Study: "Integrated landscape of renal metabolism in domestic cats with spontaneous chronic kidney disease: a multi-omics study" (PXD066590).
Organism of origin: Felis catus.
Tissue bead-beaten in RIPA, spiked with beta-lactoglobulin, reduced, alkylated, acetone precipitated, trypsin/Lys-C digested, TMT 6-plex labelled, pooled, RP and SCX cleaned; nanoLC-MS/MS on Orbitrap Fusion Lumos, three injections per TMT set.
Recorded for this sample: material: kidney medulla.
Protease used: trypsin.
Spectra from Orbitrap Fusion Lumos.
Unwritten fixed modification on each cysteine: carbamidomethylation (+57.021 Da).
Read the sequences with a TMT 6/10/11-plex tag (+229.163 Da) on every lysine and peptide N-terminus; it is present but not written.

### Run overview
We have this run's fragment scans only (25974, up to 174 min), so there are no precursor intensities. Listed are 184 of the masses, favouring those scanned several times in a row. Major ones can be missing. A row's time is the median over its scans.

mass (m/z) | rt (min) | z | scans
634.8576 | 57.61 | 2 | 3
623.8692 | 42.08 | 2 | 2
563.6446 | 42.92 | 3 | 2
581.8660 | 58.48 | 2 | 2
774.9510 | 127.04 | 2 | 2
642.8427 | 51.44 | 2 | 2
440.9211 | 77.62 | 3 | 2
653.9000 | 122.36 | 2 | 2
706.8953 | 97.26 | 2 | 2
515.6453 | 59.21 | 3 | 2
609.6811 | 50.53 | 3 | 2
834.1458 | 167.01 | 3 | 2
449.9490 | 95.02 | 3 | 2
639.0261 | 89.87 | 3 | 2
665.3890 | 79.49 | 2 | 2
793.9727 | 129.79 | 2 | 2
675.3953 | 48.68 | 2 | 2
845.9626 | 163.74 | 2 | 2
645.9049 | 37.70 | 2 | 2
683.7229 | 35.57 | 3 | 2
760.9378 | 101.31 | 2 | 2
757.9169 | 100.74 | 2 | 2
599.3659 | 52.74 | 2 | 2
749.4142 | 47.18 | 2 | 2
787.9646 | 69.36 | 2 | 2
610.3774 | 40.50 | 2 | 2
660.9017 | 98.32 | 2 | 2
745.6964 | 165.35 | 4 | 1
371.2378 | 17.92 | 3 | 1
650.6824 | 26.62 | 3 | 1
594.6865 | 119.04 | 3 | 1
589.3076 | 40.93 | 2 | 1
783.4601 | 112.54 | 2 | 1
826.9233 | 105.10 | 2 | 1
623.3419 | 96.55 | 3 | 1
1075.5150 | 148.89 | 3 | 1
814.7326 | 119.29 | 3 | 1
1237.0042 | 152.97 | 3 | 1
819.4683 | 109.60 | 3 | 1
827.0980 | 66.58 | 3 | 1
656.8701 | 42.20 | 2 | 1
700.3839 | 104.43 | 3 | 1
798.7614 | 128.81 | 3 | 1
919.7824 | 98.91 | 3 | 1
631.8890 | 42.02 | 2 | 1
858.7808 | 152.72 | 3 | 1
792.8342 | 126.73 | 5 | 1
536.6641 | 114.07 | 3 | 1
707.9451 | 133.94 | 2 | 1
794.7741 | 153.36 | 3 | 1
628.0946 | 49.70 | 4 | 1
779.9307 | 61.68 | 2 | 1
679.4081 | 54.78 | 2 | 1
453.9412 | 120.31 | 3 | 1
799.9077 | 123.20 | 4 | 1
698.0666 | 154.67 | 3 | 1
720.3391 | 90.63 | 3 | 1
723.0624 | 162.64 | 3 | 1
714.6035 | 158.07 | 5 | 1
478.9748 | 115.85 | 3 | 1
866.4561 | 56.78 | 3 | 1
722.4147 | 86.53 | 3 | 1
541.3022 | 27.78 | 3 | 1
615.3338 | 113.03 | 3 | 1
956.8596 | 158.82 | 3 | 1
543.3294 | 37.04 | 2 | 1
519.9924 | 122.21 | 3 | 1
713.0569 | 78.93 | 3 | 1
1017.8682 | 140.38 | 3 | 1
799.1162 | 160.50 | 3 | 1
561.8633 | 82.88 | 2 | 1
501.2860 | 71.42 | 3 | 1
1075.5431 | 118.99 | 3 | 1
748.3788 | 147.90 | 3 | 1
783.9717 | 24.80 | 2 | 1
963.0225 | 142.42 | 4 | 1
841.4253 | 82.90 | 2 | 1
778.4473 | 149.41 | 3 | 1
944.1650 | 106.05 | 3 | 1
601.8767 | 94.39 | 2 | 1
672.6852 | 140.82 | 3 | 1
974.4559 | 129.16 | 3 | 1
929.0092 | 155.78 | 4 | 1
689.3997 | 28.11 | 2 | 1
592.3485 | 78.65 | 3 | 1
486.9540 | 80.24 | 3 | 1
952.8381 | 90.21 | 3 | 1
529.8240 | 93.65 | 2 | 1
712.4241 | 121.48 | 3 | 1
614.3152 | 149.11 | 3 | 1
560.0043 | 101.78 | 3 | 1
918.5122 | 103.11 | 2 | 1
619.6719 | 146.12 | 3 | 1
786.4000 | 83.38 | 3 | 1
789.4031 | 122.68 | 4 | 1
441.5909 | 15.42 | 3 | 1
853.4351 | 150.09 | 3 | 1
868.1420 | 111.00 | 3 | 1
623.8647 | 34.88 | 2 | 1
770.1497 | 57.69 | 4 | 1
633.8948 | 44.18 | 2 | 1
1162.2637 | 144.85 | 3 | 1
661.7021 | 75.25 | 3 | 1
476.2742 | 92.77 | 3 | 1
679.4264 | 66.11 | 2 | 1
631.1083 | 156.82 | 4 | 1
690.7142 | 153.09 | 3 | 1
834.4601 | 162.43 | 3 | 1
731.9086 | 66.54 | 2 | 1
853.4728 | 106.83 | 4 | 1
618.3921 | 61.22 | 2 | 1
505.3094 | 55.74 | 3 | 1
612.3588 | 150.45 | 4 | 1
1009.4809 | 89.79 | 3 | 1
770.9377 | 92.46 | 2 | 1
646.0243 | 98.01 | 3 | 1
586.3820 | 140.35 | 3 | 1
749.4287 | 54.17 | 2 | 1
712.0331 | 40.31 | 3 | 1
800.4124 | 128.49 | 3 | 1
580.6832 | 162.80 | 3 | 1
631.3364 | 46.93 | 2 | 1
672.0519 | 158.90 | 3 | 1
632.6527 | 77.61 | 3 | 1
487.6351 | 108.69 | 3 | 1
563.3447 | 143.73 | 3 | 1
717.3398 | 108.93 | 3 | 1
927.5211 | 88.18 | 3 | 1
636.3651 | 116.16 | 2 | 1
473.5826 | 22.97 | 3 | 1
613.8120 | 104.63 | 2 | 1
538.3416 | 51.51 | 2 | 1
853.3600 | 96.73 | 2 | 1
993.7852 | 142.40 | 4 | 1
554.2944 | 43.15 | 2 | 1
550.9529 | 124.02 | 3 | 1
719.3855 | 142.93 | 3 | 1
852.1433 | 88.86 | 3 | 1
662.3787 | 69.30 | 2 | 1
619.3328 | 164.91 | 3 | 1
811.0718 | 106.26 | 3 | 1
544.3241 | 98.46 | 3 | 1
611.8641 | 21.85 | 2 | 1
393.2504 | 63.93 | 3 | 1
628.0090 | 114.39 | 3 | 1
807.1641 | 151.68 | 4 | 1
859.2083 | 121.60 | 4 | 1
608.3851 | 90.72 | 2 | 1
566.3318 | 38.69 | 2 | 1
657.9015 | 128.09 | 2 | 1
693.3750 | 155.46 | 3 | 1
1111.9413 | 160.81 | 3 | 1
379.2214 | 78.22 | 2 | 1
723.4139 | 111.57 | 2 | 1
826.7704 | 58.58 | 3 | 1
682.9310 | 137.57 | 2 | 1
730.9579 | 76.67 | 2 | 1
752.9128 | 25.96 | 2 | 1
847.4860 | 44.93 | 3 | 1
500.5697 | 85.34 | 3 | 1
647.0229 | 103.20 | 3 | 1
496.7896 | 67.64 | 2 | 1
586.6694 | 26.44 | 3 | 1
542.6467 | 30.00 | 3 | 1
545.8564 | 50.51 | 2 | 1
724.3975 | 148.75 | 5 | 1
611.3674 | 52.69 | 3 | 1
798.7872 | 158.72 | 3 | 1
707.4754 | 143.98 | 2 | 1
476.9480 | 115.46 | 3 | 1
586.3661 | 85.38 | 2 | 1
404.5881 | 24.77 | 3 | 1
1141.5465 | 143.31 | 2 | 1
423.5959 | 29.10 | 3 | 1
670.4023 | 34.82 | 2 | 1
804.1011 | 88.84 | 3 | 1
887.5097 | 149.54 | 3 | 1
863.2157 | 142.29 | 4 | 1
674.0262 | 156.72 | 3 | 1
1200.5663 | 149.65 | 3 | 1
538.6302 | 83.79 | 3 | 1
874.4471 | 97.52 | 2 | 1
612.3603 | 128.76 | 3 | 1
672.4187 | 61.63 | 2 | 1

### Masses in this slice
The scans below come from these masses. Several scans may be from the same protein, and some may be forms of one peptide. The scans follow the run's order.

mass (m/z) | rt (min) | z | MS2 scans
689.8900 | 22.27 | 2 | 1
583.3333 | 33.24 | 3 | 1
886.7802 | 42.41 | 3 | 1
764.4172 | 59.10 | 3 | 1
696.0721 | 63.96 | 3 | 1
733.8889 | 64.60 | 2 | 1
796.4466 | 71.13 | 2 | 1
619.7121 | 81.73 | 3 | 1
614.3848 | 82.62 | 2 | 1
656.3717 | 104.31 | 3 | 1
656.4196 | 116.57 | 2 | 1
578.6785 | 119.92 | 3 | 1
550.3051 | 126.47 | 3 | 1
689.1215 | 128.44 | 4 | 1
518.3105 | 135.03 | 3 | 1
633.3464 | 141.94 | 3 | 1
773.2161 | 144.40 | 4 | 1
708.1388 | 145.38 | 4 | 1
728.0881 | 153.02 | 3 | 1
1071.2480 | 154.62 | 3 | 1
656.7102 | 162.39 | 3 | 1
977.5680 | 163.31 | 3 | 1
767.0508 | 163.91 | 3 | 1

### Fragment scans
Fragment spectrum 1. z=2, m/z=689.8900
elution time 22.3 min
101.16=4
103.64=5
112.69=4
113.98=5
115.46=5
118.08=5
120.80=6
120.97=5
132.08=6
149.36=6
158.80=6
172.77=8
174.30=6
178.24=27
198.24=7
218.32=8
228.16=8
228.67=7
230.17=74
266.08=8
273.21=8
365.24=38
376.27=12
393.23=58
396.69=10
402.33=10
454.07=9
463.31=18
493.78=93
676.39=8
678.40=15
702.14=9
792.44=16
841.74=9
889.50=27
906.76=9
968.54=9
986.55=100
Peptide candidates:
  YPPNSQSK (near certain)
From: Aldehyde dehydrogenase (ALDH3A2, A0ABI7XY13)
Peak assignments: [(230.17, "whole tag"), (365.24, "a1"), (376.27, "y1"), (393.23, "b1"), (463.31, "y2"), (493.78, "y7^2"), (678.40, "y4"), (792.44, "y5"), (889.50, "y6"), (968.54, "y7-H2O"), (986.55, "y7")]

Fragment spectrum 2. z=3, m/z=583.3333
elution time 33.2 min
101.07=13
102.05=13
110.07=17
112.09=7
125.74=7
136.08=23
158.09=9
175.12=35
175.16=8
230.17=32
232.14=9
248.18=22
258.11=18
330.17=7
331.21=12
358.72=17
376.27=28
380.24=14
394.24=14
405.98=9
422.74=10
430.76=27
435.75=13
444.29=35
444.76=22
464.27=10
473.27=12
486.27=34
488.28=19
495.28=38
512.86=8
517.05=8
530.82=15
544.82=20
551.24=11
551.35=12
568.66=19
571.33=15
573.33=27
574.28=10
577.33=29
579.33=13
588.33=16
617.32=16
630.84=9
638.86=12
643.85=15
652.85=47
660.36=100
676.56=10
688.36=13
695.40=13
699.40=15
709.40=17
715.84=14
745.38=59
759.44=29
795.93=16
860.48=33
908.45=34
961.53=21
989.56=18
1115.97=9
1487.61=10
Peptide candidates:
  RVGSSATTVSEIVGR (near certain)
From: Long-chain-fatty-acid--CoA ligase ACSBG1 (ACSBG1, A0ABI7Z3X1)
Peak assignments: [(102.05, "imm. E"), (112.09, "imm. R-NH3"), (158.09, "y1-NH3"), (175.12, "y1"), (230.17, "whole tag"), (232.14, "y2"), (330.17, "SEI internal"), (331.21, "y3"), (358.72, "b5^2"), (394.24, "b6^2"), (435.75, "b7-H2O^2"), (444.29, "y4"), (444.76, "b7^2"), (486.27, "b8-H2O^2"), (495.28, "b8^2"), (544.82, "b9^2"), (573.33, "y5"), (577.33, "precursor-H2O^3"), (579.33, "b10-H2O^2"), (588.33, "b10^2"), (643.85, "b11-H2O^2"), (652.85, "b11^2"), (660.36, "y6"), (699.40, "b5-NH3"), (709.40, "b12^2"), (759.44, "y7"), (860.48, "y8"), (961.53, "y9"), (989.56, "b8")]

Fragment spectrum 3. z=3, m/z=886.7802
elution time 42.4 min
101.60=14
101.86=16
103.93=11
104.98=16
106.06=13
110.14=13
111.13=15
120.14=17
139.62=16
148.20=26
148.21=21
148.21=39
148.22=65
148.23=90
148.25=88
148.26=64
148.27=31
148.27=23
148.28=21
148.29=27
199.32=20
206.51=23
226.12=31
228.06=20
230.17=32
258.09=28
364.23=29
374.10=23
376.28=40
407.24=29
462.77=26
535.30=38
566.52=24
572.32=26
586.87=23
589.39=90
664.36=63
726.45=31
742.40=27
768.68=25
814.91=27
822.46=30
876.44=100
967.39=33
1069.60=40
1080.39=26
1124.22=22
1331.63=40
Peptide candidates:
  FLVHSQQPCPQETPDCQK isolated at M+1 (very likely)
From: Multimerin 2 (MMRN2, A0ABI7WMI4)
Peak assignments: [(230.17, "whole tag"), (376.28, "y1"), (407.24, "b5^2"), (535.30, "b7^2"), (589.39, "b3"), (664.36, "y3"), (726.45, "b4"), (876.44, "y5"), (1069.60, "b7"), (1331.63, "y9")]

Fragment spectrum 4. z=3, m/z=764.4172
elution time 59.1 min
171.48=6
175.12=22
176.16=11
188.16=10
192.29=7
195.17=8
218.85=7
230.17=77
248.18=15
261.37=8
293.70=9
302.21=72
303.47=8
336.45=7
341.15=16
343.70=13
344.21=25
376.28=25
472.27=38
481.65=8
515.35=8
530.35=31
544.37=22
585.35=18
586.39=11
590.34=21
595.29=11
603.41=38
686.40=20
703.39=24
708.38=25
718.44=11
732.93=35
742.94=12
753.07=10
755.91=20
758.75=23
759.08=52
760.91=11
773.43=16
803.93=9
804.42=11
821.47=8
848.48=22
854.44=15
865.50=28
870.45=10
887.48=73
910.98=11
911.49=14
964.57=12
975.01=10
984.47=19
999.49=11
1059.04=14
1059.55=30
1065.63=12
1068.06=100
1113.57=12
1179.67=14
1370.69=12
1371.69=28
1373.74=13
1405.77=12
Peptide candidates:
  NQVAMNPQNTVFDAKR (near certain)
From: a variant or close relative of Heat shock protein family A (Hsp70) member 1B (LOC105260573, A0ABI7Y0D6)
Peak assignments: [(175.12, "y1"), (230.17, "whole tag"), (293.70, "y3-NH3^2"), (302.21, "y3^2"), (344.21, "b1"), (472.27, "b2"), (515.35, "y2-NH3"), (586.39, "y3-NH3"), (590.34, "y8^2"), (603.41, "y3"), (718.44, "y4"), (758.75, "precursor-NH3^3"), (759.08, "precursor-NH3^3 iso1"), (848.48, "y5-NH3"), (865.50, "y5"), (964.57, "y6"), (1065.63, "y7"), (1179.67, "y8")]

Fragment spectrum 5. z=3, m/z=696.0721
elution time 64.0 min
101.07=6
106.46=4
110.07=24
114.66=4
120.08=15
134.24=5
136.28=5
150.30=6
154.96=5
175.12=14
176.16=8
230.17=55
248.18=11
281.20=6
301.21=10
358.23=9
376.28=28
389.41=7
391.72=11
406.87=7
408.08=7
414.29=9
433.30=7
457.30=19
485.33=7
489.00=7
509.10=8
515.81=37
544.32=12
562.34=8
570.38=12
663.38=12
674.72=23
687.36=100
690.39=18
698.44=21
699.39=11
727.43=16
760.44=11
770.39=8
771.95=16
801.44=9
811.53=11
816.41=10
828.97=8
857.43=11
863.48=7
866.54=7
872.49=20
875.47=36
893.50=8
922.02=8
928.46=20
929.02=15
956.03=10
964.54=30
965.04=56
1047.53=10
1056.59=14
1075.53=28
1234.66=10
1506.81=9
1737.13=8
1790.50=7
Peptide candidates:
  ALANQLTDKELAQGR (near certain)
From: Malic enzyme (ME2, A0ABI7XDN3)
Peak assignments: [(101.07, "imm. Q"), (175.12, "y1"), (230.17, "whole tag"), (301.21, "b1"), (414.29, "b2"), (485.33, "b3"), (515.81, "y7^2"), (544.32, "y5"), (690.39, "precursor-NH3^3"), (727.43, "b5"), (771.95, "b10^2"), (801.44, "y12^2"), (893.50, "y14^2"), (1056.59, "b8")]
Further peaks fit a co-eluting peptide: YVYDSAFHPDTGEK (3+), giving y1 376.28, y3 562.34, y4 663.38, b5 857.43, y6 875.47, b6 928.46, b7 1075.53

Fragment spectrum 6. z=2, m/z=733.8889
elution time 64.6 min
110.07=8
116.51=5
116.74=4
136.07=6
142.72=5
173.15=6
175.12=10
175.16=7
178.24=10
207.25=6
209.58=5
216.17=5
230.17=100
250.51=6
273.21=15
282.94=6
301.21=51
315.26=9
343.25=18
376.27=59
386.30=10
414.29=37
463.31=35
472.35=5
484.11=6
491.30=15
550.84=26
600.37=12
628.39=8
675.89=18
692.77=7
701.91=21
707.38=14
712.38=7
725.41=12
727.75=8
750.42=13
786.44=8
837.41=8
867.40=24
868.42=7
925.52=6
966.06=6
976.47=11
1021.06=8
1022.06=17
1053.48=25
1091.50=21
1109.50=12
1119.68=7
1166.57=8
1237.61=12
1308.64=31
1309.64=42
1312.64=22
Peptide candidates:
  ALWCSEDK (near certain)
From: Serine-threonine kinase receptor-associated protein (STRAP, A0ABI7Z2K7)
Peak assignments: [(230.17, "whole tag"), (273.21, "a1"), (301.21, "b1"), (376.27, "y1"), (386.30, "a2"), (414.29, "b2"), (491.30, "y2"), (600.37, "b3"), (707.38, "y4"), (867.40, "y5"), (976.47, "b6"), (1053.48, "y6"), (1091.50, "b7"), (1166.57, "y7")]

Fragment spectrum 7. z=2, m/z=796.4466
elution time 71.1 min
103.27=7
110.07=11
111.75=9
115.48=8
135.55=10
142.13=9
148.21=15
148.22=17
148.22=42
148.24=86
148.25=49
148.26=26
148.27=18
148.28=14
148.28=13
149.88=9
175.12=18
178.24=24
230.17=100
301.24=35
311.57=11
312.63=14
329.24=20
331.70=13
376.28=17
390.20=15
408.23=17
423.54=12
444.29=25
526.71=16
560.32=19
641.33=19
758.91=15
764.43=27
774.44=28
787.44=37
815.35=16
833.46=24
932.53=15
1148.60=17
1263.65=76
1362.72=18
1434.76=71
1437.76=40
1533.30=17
Relative to scan 2, this peptide measures about 156.10 Da lighter. Shared peaks include that scan's y1 and y4. Shifted by that mass: scan 2's b8 to 833.46 (b7 here).
Peptide candidates:
  VGSSATTVSEIVGR (very likely)
From: Long-chain-fatty-acid--CoA ligase ACSBG1 (ACSBG1, A0ABI7Z3X1)
Peak assignments: [(175.12, "y1"), (230.17, "whole tag"), (301.24, "a1"), (329.24, "b1"), (444.29, "y4"), (560.32, "b4"), (787.44, "precursor-H2O^2"), (833.46, "b7"), (932.53, "b8"), (1148.60, "b10"), (1263.65, "y13")]

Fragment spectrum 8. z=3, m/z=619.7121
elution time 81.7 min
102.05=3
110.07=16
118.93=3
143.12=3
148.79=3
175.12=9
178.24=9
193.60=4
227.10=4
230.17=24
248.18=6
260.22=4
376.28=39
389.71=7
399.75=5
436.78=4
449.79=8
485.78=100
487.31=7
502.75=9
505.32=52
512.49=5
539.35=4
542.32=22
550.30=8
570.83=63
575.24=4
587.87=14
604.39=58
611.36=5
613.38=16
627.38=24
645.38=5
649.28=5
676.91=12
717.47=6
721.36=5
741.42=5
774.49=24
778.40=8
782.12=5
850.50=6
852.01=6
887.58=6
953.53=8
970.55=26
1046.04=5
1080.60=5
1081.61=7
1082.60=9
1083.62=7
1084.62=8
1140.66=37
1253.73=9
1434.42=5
Peptide candidates:
  RVLAEGDLGIVEK (near certain)
From: 3'(2'),5'-bisphosphate nucleotidase 1 (BPNT1, A0ABI7W311)
Peak assignments: [(102.05, "imm. E"), (230.17, "whole tag"), (376.28, "y1"), (399.75, "b5^2"), (485.78, "b7^2"), (487.31, "y2-H2O"), (505.32, "y2"), (542.32, "b8^2"), (570.83, "b9^2"), (604.39, "y3"), (627.38, "b10^2"), (676.91, "b11^2"), (717.47, "y4"), (741.42, "b12^2"), (774.49, "y5"), (887.58, "y6"), (953.53, "b7-NH3"), (970.55, "b7"), (1140.66, "b9"), (1253.73, "b10")]

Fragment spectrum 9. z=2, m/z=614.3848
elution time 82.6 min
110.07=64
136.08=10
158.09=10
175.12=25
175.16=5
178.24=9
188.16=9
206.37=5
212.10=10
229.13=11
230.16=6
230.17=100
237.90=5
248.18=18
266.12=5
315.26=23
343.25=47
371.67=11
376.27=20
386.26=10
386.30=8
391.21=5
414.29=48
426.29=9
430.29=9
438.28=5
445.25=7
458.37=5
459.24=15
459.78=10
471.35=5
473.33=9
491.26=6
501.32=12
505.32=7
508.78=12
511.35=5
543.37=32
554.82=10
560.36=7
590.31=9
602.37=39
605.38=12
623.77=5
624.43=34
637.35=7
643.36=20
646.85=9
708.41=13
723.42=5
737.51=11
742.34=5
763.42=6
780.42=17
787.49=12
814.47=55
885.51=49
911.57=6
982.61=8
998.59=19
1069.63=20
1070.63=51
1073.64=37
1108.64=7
Peptide candidates:
  LAPILSSAAR (near certain)
From: BHLH domain-containing protein (COASY, A0ABI7X255)
Peak assignments: [(158.09, "y1-NH3"), (175.12, "y1"), (229.13, "y2-NH3"), (230.17, "whole tag"), (315.26, "a1"), (343.25, "b1"), (386.30, "a2"), (414.29, "b2"), (491.26, "y5"), (511.35, "b3"), (605.38, "precursor-H2O^2"), (624.43, "b4"), (737.51, "b5"), (814.47, "y8"), (885.51, "y9"), (911.57, "b7"), (982.61, "b8")]

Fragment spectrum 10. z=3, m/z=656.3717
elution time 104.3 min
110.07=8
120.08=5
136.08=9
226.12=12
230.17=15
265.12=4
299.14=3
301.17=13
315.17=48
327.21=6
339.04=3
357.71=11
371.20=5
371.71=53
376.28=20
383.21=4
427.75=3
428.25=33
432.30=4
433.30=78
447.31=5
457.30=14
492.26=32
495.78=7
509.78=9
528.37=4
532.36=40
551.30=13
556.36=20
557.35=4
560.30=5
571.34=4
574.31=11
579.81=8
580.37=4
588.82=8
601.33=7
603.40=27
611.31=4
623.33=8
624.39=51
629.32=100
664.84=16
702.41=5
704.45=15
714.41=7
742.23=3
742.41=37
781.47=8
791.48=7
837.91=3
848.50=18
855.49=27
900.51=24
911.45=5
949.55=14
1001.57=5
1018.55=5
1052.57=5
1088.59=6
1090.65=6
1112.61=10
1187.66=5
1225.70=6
Peptide candidates:
  FDHILYTGSTAVGK (near certain)
From: Aldehyde dehydrogenase (ALDH3A2, A0ABI7XY13)
Peak assignments: [(110.07, "imm. H"), (120.08, "imm. F"), (136.08, "imm. Y"), (230.17, "whole tag"), (265.12, "YT internal"), (315.17, "b3^2"), (371.71, "b4^2"), (376.28, "y1"), (428.25, "b5^2"), (433.30, "y2"), (492.26, "b2"), (509.78, "b6^2"), (532.36, "y3"), (551.30, "b7-H2O^2"), (560.30, "b7^2"), (579.81, "b8-H2O^2"), (588.82, "b8^2"), (601.33, "a3"), (603.40, "y4"), (611.31, "b3-H2O"), (623.33, "b9-H2O^2"), (629.32, "b3"), (704.45, "y5"), (714.41, "a4"), (742.41, "b4"), (791.48, "y6"), (848.50, "y7"), (855.49, "b5"), (949.55, "y8"), (1018.55, "b6"), (1112.61, "y9"), (1225.70, "y10")]

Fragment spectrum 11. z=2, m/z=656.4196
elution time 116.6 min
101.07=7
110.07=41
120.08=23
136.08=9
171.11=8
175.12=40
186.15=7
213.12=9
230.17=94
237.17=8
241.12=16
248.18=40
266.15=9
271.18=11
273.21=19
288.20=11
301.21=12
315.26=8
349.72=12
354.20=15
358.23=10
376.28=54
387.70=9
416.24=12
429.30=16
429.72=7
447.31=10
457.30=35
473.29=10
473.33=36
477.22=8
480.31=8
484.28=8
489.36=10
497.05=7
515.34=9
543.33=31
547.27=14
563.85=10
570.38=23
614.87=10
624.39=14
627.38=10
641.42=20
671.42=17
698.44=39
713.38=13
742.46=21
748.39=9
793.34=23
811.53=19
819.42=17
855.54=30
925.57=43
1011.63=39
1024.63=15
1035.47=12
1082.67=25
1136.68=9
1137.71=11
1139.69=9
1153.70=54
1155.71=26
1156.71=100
Peptide candidates:
  AGVIAGLNVLR (near certain)
From: Heat shock protein family A (Hsp70) member 1B (LOC105260573, A0ABI7Y0D6)
Peak assignments: [(175.12, "y1"), (230.17, "whole tag"), (271.18, "y2-NH3"), (273.21, "a1"), (288.20, "y2"), (301.21, "b1"), (358.23, "b2"), (429.30, "a3"), (457.30, "b3"), (484.28, "y4-NH3"), (570.38, "b4"), (641.42, "b5"), (671.42, "y6"), (698.44, "b6"), (742.46, "y7"), (811.53, "b7"), (855.54, "y8"), (925.57, "b8"), (1011.63, "y10"), (1024.63, "b9"), (1137.71, "b10")]

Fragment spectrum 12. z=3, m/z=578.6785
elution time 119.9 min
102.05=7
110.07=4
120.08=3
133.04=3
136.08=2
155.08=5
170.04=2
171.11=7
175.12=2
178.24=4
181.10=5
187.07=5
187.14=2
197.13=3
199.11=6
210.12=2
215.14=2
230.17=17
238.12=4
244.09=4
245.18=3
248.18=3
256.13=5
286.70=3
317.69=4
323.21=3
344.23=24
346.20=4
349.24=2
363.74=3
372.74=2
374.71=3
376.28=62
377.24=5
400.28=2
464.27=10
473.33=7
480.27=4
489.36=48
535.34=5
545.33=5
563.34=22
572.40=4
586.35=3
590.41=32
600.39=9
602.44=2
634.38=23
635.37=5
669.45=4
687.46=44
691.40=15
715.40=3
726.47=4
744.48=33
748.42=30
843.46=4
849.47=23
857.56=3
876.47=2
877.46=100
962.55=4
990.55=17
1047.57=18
Peptide candidates:
  FSVAGGELGPTLK (near certain)
From: Long-chain-fatty-acid--CoA ligase ACSBG1 (ACSBG1, A0ABI7Z3X1)
Peak assignments: [(102.05, "imm. E"), (120.08, "imm. F"), (155.08, "GP internal"), (171.11, "VA internal"), (181.10, "PT-H2O internal"), (187.07, "GE internal"), (187.14, "TL-CO internal"), (197.13, "TL-H2O internal"), (199.11, "PT internal"), (215.14, "TL internal"), (230.17, "whole tag"), (238.12, "GPT-H2O internal"), (244.09, "GGE internal"), (245.18, "y2^2"), (256.13, "GPT internal"), (286.70, "y3-H2O^2"), (344.23, "y4^2"), (349.24, "a1"), (363.74, "y5-H2O^2"), (372.74, "y5^2"), (376.28, "y1"), (377.24, "b1"), (464.27, "b2"), (489.36, "y2"), (535.34, "a3"), (545.33, "b3-H2O"), (563.34, "b3"), (572.40, "y3-H2O"), (590.41, "y3"), (634.38, "b4"), (669.45, "y4-H2O"), (687.46, "y4"), (691.40, "b5"), (726.47, "y5-H2O"), (744.48, "y5"), (748.42, "b6"), (849.47, "a7"), (857.56, "y6"), (877.46, "b7"), (962.55, "a8"), (990.55, "b8"), (1047.57, "b9")]

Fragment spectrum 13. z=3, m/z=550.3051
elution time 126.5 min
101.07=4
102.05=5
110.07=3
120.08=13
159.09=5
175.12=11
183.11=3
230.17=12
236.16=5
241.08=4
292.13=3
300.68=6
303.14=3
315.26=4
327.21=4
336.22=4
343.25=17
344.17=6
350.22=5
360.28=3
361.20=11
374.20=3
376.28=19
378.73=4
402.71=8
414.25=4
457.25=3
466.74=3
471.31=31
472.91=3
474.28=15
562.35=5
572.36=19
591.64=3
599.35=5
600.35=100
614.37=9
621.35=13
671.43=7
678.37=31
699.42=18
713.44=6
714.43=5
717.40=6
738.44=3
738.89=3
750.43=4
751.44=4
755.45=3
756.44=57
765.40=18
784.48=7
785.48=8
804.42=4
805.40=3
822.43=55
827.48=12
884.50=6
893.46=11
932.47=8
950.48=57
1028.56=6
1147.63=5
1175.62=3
Peptide candidates:
  IQEVGAGSGFLWR (near certain)
From: Long-chain-fatty-acid--CoA ligase ACSBG1 (ACSBG1, A0ABI7Z3X1)
Peak assignments: [(101.07, "imm. Q"), (102.05, "imm. E"), (120.08, "imm. F"), (159.09, "imm. W"), (175.12, "y1"), (230.17, "whole tag"), (292.13, "SGF internal"), (315.26, "a1"), (343.25, "b1"), (344.17, "y2-NH3"), (361.20, "y2"), (374.20, "y6-H2O^2"), (402.71, "y7-H2O^2"), (457.25, "y3-NH3"), (466.74, "y9-H2O^2"), (471.31, "b2"), (474.28, "y3"), (572.36, "a3"), (600.35, "b3"), (621.35, "y4"), (671.43, "a4"), (678.37, "y5"), (699.42, "b4"), (756.44, "b5"), (765.40, "y6"), (804.42, "y7-H2O"), (805.40, "y7-NH3"), (822.43, "y7"), (827.48, "b6"), (884.50, "b7"), (893.46, "y8"), (932.47, "y9-H2O"), (950.48, "y9"), (1028.56, "b9"), (1147.63, "a10"), (1175.62, "b10")]

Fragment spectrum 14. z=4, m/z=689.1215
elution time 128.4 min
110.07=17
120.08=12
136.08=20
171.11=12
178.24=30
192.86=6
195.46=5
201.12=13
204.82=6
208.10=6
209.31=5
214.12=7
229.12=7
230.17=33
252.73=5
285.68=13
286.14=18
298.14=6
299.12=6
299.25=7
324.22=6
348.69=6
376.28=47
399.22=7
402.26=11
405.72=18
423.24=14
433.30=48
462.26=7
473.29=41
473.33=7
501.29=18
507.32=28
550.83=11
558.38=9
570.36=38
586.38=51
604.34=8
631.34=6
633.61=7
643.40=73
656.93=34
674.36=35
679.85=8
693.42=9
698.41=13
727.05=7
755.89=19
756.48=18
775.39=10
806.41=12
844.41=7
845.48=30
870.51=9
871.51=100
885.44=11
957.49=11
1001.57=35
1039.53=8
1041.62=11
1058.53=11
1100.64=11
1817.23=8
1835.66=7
Peptide candidates:
  TAAIGIDLGTTYSCVGVFQHGK (near certain)
From: Heat shock protein family A (Hsp70) member 1B (LOC105260573, A0ABI7Y0D6)
Peak assignments: [(110.07, "imm. H"), (120.08, "imm. F"), (136.08, "imm. Y"), (171.11, "IG internal"), (201.12, "ID-CO internal"), (229.12, "ID internal"), (230.17, "whole tag"), (285.68, "y3^2"), (286.14, "GID internal"), (376.28, "y1"), (399.22, "IGID internal"), (402.26, "b2"), (423.24, "y5^2"), (433.30, "y2"), (473.29, "b3"), (501.29, "y7^2"), (550.83, "y8^2"), (558.38, "a4"), (570.36, "y3"), (586.38, "b4"), (643.40, "b5"), (674.36, "y10^2"), (698.41, "y4"), (755.89, "y11^2"), (756.48, "b6"), (806.41, "y12^2"), (845.48, "y5"), (871.51, "b7"), (885.44, "y14^2"), (1001.57, "y7"), (1041.62, "b9"), (1100.64, "y8")]

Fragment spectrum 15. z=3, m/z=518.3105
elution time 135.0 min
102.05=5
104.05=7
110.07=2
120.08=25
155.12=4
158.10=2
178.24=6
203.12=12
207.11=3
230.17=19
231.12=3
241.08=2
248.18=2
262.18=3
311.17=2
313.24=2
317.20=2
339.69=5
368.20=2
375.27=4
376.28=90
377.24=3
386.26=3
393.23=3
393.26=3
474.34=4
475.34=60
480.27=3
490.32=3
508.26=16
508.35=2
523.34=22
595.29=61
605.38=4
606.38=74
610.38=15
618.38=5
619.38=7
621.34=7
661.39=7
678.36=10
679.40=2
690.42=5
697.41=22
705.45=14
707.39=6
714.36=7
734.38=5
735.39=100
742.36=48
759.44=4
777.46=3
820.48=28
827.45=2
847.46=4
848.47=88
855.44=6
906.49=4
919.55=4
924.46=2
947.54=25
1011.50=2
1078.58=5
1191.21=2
Peptide candidates:
  YDLGGLVMVK (near certain)
From: Nicotinate-nucleotide pyrophosphorylase [carboxylating] (QPRT, A0ABI8AAB2)
Peak assignments: [(104.05, "imm. M"), (203.12, "VM-CO internal"), (230.17, "whole tag"), (231.12, "VM internal"), (376.28, "y1"), (393.23, "b1"), (475.34, "y2"), (480.27, "a2"), (508.26, "b2"), (606.38, "y3"), (621.34, "b3"), (678.36, "b4"), (705.45, "y4"), (707.39, "a5"), (735.39, "b5"), (820.48, "a6"), (848.47, "b6"), (919.55, "a7"), (947.54, "b7"), (1078.58, "b8")]

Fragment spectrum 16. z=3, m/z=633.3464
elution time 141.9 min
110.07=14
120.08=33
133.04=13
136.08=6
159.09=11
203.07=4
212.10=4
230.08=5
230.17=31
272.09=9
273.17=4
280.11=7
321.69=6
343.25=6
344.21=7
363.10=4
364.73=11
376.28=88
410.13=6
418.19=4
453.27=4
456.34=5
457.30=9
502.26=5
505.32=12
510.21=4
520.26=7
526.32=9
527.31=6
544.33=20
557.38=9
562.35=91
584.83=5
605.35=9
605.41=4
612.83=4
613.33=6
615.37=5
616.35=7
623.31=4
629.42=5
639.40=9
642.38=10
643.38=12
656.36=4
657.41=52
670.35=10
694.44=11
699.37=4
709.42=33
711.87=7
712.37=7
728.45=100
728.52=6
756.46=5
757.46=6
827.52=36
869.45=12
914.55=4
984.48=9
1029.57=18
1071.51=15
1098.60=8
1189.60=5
Peptide candidates:
  NLSLAVSDCFWK (near certain)
From: Dynamin-like GTPase OPA1, mitochondrial (OPA1, A0ABI7ZJL2)
Peak assignments: [(120.08, "imm. F"), (133.04, "imm. C(cam)"), (159.09, "imm. W"), (203.07, "SD internal"), (230.17, "whole tag"), (273.17, "y2-NH3^2"), (344.21, "b1"), (363.10, "SDC internal"), (376.28, "y1"), (457.30, "b2"), (526.32, "b3-H2O"), (544.33, "b3"), (562.35, "y2"), (629.42, "a4"), (639.40, "b4-H2O"), (657.41, "b4"), (709.42, "y3"), (728.45, "b5"), (827.52, "b6"), (869.45, "y4"), (914.55, "b7"), (984.48, "y5"), (1029.57, "b8"), (1071.51, "y6"), (1189.60, "b9")]

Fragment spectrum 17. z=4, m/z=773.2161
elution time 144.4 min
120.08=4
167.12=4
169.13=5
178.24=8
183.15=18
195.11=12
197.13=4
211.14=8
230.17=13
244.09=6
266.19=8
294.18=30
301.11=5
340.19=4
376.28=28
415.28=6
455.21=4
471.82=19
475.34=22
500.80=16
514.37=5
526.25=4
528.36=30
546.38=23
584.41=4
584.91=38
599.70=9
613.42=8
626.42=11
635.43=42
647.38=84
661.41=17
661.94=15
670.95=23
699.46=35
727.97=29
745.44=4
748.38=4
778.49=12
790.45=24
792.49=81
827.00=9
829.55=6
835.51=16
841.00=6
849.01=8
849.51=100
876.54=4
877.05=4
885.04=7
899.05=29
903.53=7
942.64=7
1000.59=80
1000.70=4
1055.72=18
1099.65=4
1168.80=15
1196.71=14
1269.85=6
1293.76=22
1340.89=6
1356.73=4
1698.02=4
Peptide candidates:
  LKEIIITAGGENVPPVPIEDAVK (near certain)
From: Long-chain-fatty-acid--CoA ligase ACSBG1 (ACSBG1, A0ABI7Z3X1)
Peak assignments: [(167.12, "PP-CO internal"), (169.13, "VP-CO internal"), (183.15, "PI-CO internal"), (195.11, "PP internal"), (197.13, "VP internal"), (211.14, "PI internal"), (230.17, "whole tag"), (244.09, "EN internal"), (294.18, "VPP internal"), (301.11, "GEN internal"), (340.19, "PIE internal"), (376.28, "y1"), (415.28, "b3^2"), (455.21, "PIED internal"), (471.82, "b4^2"), (475.34, "y2"), (500.80, "y7^2"), (526.25, "PIEDA internal"), (528.36, "b5^2"), (546.38, "y3"), (584.91, "b6^2"), (626.42, "b7-H2O^2"), (635.43, "b7^2"), (647.38, "y10^2"), (661.41, "y4"), (661.94, "b8-H2O^2"), (670.95, "b8^2"), (699.46, "b9^2"), (727.97, "b10^2"), (790.45, "y5"), (792.49, "b11^2"), (829.55, "b3"), (841.00, "b12-NH3^2"), (849.51, "b12^2"), (899.05, "b13^2"), (903.53, "y6"), (942.64, "b4"), (1000.59, "y7"), (1055.72, "b5"), (1099.65, "y8"), (1168.80, "b6"), (1196.71, "y9"), (1269.85, "b7"), (1293.76, "y10"), (1340.89, "b8"), (1698.02, "b12")]

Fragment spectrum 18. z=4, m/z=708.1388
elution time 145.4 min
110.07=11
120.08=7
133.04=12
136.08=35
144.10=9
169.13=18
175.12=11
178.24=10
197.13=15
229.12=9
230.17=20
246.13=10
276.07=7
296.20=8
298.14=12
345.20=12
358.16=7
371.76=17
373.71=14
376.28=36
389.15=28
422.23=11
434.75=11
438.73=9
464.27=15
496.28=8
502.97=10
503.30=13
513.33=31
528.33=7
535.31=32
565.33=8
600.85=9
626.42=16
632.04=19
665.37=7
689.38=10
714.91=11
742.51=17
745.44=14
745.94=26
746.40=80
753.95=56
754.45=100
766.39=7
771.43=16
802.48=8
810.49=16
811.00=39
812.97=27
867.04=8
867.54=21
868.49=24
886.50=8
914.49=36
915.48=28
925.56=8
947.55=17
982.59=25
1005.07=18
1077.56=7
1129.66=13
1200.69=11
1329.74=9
Peptide candidates:
  AYAPGGPAYQPVVEAFGADILHK (near certain)
From: BHLH domain-containing protein (COASY, A0ABI7X255)
Peak assignments: [(110.07, "imm. H"), (120.08, "imm. F"), (136.08, "imm. Y"), (230.17, "whole tag"), (296.20, "PVV internal"), (376.28, "y1"), (464.27, "b2"), (496.28, "PVVEA internal"), (513.33, "y2"), (535.31, "b3"), (565.33, "y8^2"), (600.85, "y9^2"), (626.42, "y3"), (665.37, "y10^2"), (689.38, "b5"), (714.91, "y11^2"), (746.40, "b6"), (812.97, "y13^2"), (868.49, "y14-NH3^2"), (886.50, "a8"), (914.49, "b8"), (925.56, "y6"), (982.59, "y7"), (1077.56, "b9"), (1129.66, "y8"), (1200.69, "y9"), (1329.74, "y10")]

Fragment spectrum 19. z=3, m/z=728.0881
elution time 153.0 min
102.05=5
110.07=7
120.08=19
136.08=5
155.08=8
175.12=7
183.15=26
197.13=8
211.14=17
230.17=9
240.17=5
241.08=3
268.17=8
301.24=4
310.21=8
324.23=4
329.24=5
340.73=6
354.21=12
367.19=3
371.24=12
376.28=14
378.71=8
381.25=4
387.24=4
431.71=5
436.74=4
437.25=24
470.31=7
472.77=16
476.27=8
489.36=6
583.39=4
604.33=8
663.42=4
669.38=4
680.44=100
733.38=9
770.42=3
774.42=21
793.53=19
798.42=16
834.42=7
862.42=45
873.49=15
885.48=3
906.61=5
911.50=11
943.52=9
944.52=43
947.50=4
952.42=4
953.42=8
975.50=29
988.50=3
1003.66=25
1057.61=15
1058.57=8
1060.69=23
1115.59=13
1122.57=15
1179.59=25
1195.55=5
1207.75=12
Peptide candidates:
  VM(ox)QEEIFGPILPIVPVR (near certain)
From: Aldehyde dehydrogenase (ALDH3A2, A0ABI7XY13)
Peak assignments: [(102.05, "imm. E"), (120.08, "imm. F"), (155.08, "GP internal"), (175.12, "y1"), (183.15, "PI-CO internal"), (197.13, "VP internal"), (211.14, "PI internal"), (230.17, "whole tag"), (268.17, "GPI internal"), (301.24, "a1"), (310.21, "PIV internal"), (324.23, "PIL internal"), (329.24, "b1"), (340.73, "y6^2"), (354.21, "y3-NH3"), (371.24, "y3"), (381.25, "GPIL internal"), (470.31, "y4"), (476.27, "b2"), (583.39, "y5"), (604.33, "b3"), (663.42, "y6-NH3"), (669.38, "b4-CH4SO"), (680.44, "y6"), (733.38, "b4"), (793.53, "y7"), (798.42, "b5-CH4SO"), (834.42, "a5"), (862.42, "b5"), (906.61, "y8"), (911.50, "b6-CH4SO"), (947.50, "a6"), (975.50, "b6"), (1003.66, "y9"), (1058.57, "b7-CH4SO"), (1060.69, "y10"), (1115.59, "b8-CH4SO"), (1122.57, "b7"), (1179.59, "b8"), (1207.75, "y11")]

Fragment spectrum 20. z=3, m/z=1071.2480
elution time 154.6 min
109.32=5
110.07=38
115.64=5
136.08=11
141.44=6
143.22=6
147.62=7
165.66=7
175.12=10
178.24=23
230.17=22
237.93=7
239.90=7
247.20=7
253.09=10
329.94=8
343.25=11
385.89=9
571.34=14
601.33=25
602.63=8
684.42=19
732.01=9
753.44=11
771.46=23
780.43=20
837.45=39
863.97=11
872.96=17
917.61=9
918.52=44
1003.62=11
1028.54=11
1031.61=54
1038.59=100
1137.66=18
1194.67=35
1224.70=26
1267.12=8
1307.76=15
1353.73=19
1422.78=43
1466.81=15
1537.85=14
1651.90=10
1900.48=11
Peptide candidates:
  LNNLSFLYLDHNALESVPLNLPESLR isolated at M+1 (near certain)
From: Mimecan (OGN, A0ABI7X2D5)
Peak assignments: [(110.07, "imm. H"), (136.08, "imm. Y"), (175.12, "y1"), (230.17, "whole tag"), (253.09, "DH internal"), (343.25, "b1"), (571.34, "b3"), (601.33, "y5"), (684.42, "b4"), (753.44, "b5-H2O"), (771.46, "b5"), (780.43, "b11^2"), (837.45, "b12^2"), (872.96, "b13^2"), (918.52, "b6"), (1003.62, "a7"), (1028.54, "b16-H2O^2"), (1031.61, "b7"), (1038.59, "y9"), (1137.66, "y10"), (1194.67, "b8"), (1224.70, "y11"), (1307.76, "b9"), (1353.73, "y12"), (1422.78, "b10"), (1466.81, "y13"), (1537.85, "y14"), (1651.90, "y15")]

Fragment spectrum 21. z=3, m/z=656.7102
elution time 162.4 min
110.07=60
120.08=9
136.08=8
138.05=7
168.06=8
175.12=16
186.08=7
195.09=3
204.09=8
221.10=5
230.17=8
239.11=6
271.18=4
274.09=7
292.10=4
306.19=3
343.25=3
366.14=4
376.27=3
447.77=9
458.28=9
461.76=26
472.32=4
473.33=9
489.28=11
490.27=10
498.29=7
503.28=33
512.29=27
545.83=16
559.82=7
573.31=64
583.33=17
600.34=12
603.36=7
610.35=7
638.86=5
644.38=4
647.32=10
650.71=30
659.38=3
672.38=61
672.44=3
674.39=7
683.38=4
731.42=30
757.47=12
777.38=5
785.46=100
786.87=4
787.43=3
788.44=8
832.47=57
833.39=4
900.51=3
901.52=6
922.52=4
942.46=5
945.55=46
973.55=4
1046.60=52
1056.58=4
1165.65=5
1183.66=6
Peptide candidates:
  IDDVLHTLTGAMALLR (near certain)
From: Afadin, adherens junction formation factor (AFDN, A0ABI7ZVJ4)
Peak assignments: [(110.07, "imm. H"), (175.12, "y1"), (221.10, "HT-H2O internal"), (230.17, "whole tag"), (239.11, "HT internal"), (271.18, "y2-NH3"), (343.25, "b1"), (458.28, "b2"), (461.76, "b6^2"), (472.32, "y4"), (503.28, "b7-H2O^2"), (512.29, "b7^2"), (559.82, "b8-H2O^2"), (573.31, "b3"), (583.33, "y11-H2O^2"), (603.36, "y5"), (610.35, "b9-H2O^2"), (638.86, "b10-H2O^2"), (644.38, "a4"), (650.71, "precursor-H2O^3"), (672.38, "b4"), (674.39, "y6"), (683.38, "b11^2"), (731.42, "y7"), (757.47, "a5"), (785.46, "b5"), (832.47, "y8"), (922.52, "b6"), (945.55, "y9"), (1046.60, "y10"), (1165.65, "y11-H2O"), (1183.66, "y11")]

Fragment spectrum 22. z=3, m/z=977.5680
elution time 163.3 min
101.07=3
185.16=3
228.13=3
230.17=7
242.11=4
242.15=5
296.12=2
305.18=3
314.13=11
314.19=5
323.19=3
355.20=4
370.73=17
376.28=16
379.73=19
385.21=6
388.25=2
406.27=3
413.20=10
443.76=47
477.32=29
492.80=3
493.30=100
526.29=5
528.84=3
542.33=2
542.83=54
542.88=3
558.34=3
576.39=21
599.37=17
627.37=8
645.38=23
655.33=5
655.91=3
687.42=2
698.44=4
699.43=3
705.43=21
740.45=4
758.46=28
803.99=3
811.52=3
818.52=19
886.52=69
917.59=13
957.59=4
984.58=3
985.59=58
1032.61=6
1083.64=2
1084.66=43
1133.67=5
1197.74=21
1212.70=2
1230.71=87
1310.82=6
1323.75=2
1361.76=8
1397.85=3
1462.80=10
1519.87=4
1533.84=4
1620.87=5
Peptide candidates:
  LNTSIQVVLLSATMPTDVLEVTK (near certain)
From: RNA helicase (EIF4A2, A0ABI7ZCN2)
Peak assignments: [(101.07, "imm. Q"), (228.13, "QV internal"), (230.17, "whole tag"), (242.15, "IQ internal"), (296.12, "PTD-H2O internal"), (314.13, "PTD internal"), (376.28, "y1"), (413.20, "PTDV internal"), (477.32, "y2"), (526.29, "PTDVL internal"), (558.34, "b3"), (576.39, "y3"), (627.37, "b4-H2O"), (645.38, "b4"), (655.33, "PTDVLE internal"), (687.42, "y4-H2O"), (705.43, "y4"), (740.45, "b5-H2O"), (758.46, "b5"), (818.52, "y5"), (886.52, "b6"), (917.59, "y6"), (957.59, "a7"), (985.59, "b7"), (1032.61, "y7"), (1084.66, "b8"), (1133.67, "y8"), (1197.74, "b9"), (1212.70, "y9-H2O"), (1230.71, "y9"), (1310.82, "b10"), (1361.76, "y10"), (1397.85, "b11"), (1462.80, "y11"), (1533.84, "y12"), (1620.87, "y13")]

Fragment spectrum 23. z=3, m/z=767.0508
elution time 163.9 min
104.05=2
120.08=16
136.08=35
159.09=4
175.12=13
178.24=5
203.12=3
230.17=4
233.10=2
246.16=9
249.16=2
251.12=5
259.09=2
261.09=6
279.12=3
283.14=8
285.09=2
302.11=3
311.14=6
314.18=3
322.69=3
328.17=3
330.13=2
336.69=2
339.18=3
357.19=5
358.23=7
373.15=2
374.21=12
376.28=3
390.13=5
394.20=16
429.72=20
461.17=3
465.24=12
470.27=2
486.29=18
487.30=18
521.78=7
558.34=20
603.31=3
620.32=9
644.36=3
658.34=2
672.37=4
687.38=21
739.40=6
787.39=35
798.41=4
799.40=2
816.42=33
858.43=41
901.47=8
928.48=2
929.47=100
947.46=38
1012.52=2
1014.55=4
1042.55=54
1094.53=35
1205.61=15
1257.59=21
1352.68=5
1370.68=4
Peptide candidates:
  QQWDAAIYFMEEALQAR (near certain)
From: Dynamin-like GTPase OPA1, mitochondrial (OPA1, A0ABI7ZJL2)
Peak assignments: [(104.05, "imm. M"), (120.08, "imm. F"), (136.08, "imm. Y"), (159.09, "imm. W"), (175.12, "y1"), (230.17, "whole tag"), (233.10, "ME-CO internal"), (246.16, "y2"), (251.12, "FM-CO internal"), (259.09, "EE internal"), (261.09, "ME internal"), (279.12, "FM internal"), (283.14, "YF-CO internal"), (302.11, "WD internal"), (311.14, "YF internal"), (330.13, "EEA internal"), (357.19, "y3-NH3"), (358.23, "b1"), (373.15, "WDA internal"), (374.21, "y3"), (390.13, "MEE internal"), (461.17, "MEEA internal"), (470.27, "y4-NH3"), (486.29, "b2"), (487.30, "y4"), (558.34, "y5"), (644.36, "a3"), (672.37, "b3"), (687.38, "y6"), (787.39, "b4"), (798.41, "y7-H2O"), (816.42, "y7"), (858.43, "b5"), (901.47, "a6"), (929.47, "b6"), (947.46, "y8"), (1014.55, "a7"), (1042.55, "b7"), (1094.53, "y9"), (1205.61, "b8"), (1257.59, "y10"), (1352.68, "b9"), (1370.68, "y11")]

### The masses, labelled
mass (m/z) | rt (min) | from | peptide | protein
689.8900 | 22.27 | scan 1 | YPPNSQSK | ALDH3A2
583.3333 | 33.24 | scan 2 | RVGSSATTVSEIVGR | ACSBG1
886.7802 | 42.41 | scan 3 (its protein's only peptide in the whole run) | FLVHSQQPCPQETPDCQK isolated at M+1 | MMRN2 (rests on one peptide)
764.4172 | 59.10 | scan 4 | NQVAMNPQNTVFDAKR | a variant or close relative of Heat shock protein family A (Hsp70) member 1B (A0ABI7Y0D6)
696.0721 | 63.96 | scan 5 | ALANQLTDKELAQGR | ME2
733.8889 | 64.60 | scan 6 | ALWCSEDK | STRAP
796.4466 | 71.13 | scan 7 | VGSSATTVSEIVGR | ACSBG1
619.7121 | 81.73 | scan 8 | RVLAEGDLGIVEK | BPNT1
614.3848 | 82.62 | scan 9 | LAPILSSAAR | COASY
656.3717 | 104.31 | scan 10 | FDHILYTGSTAVGK | ALDH3A2
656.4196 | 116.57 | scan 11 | AGVIAGLNVLR | Heat shock protein family A (Hsp70) member 1B (A0ABI7Y0D6)
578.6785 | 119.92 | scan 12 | FSVAGGELGPTLK | ACSBG1
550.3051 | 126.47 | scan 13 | IQEVGAGSGFLWR | ACSBG1
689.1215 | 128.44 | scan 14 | TAAIGIDLGTTYSCVGVFQHGK | Heat shock protein family A (Hsp70) member 1B (A0ABI7Y0D6)
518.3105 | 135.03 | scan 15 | YDLGGLVMVK | QPRT
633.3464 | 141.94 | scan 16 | NLSLAVSDCFWK | OPA1
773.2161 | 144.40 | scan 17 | LKEIIITAGGENVPPVPIEDAVK | ACSBG1
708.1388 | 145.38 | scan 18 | AYAPGGPAYQPVVEAFGADILHK | COASY
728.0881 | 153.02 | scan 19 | VM(ox)QEEIFGPILPIVPVR | ALDH3A2
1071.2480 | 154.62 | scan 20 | LNNLSFLYLDHNALESVPLNLPESLR isolated at M+1 | OGN
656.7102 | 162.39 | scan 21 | IDDVLHTLTGAMALLR | AFDN
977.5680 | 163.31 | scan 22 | LNTSIQVVLLSATMPTDVLEVTK | EIF4A2
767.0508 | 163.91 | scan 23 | QQWDAAIYFMEEALQAR | OPA1

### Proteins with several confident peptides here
- Scans 1, 10 and 19: 3 peptides of Aldehyde dehydrogenase (ALDH3A2, A0ABI7XY13). These scans cover residues 178-191, 327-343 and 440-447 of its 515 residues.
- Scans 2, 7, 12, 13 and 17: 5 peptides of Long-chain-fatty-acid--CoA ligase ACSBG1 (ACSBG1, A0ABI7Z3X1). These scans cover residues 454-466, 634-656, 706-720 and 757-769 of its 792 residues.
- Scans 4, 11 and 14: 3 peptides of Heat shock protein family A (Hsp70) member 1B (LOC105260573, A0ABI7Y0D6) or of its close relatives.
- Scans 9 and 18: 2 peptides of BHLH domain-containing protein (COASY, A0ABI7X255). These scans cover residues 22-31 and 395-417 of its 774 residues.
- Scans 16 and 23: 2 peptides of Dynamin-like GTPase OPA1, mitochondrial (OPA1, A0ABI7ZJL2). These scans cover residues 598-609 and 794-810 of its 1015 residues.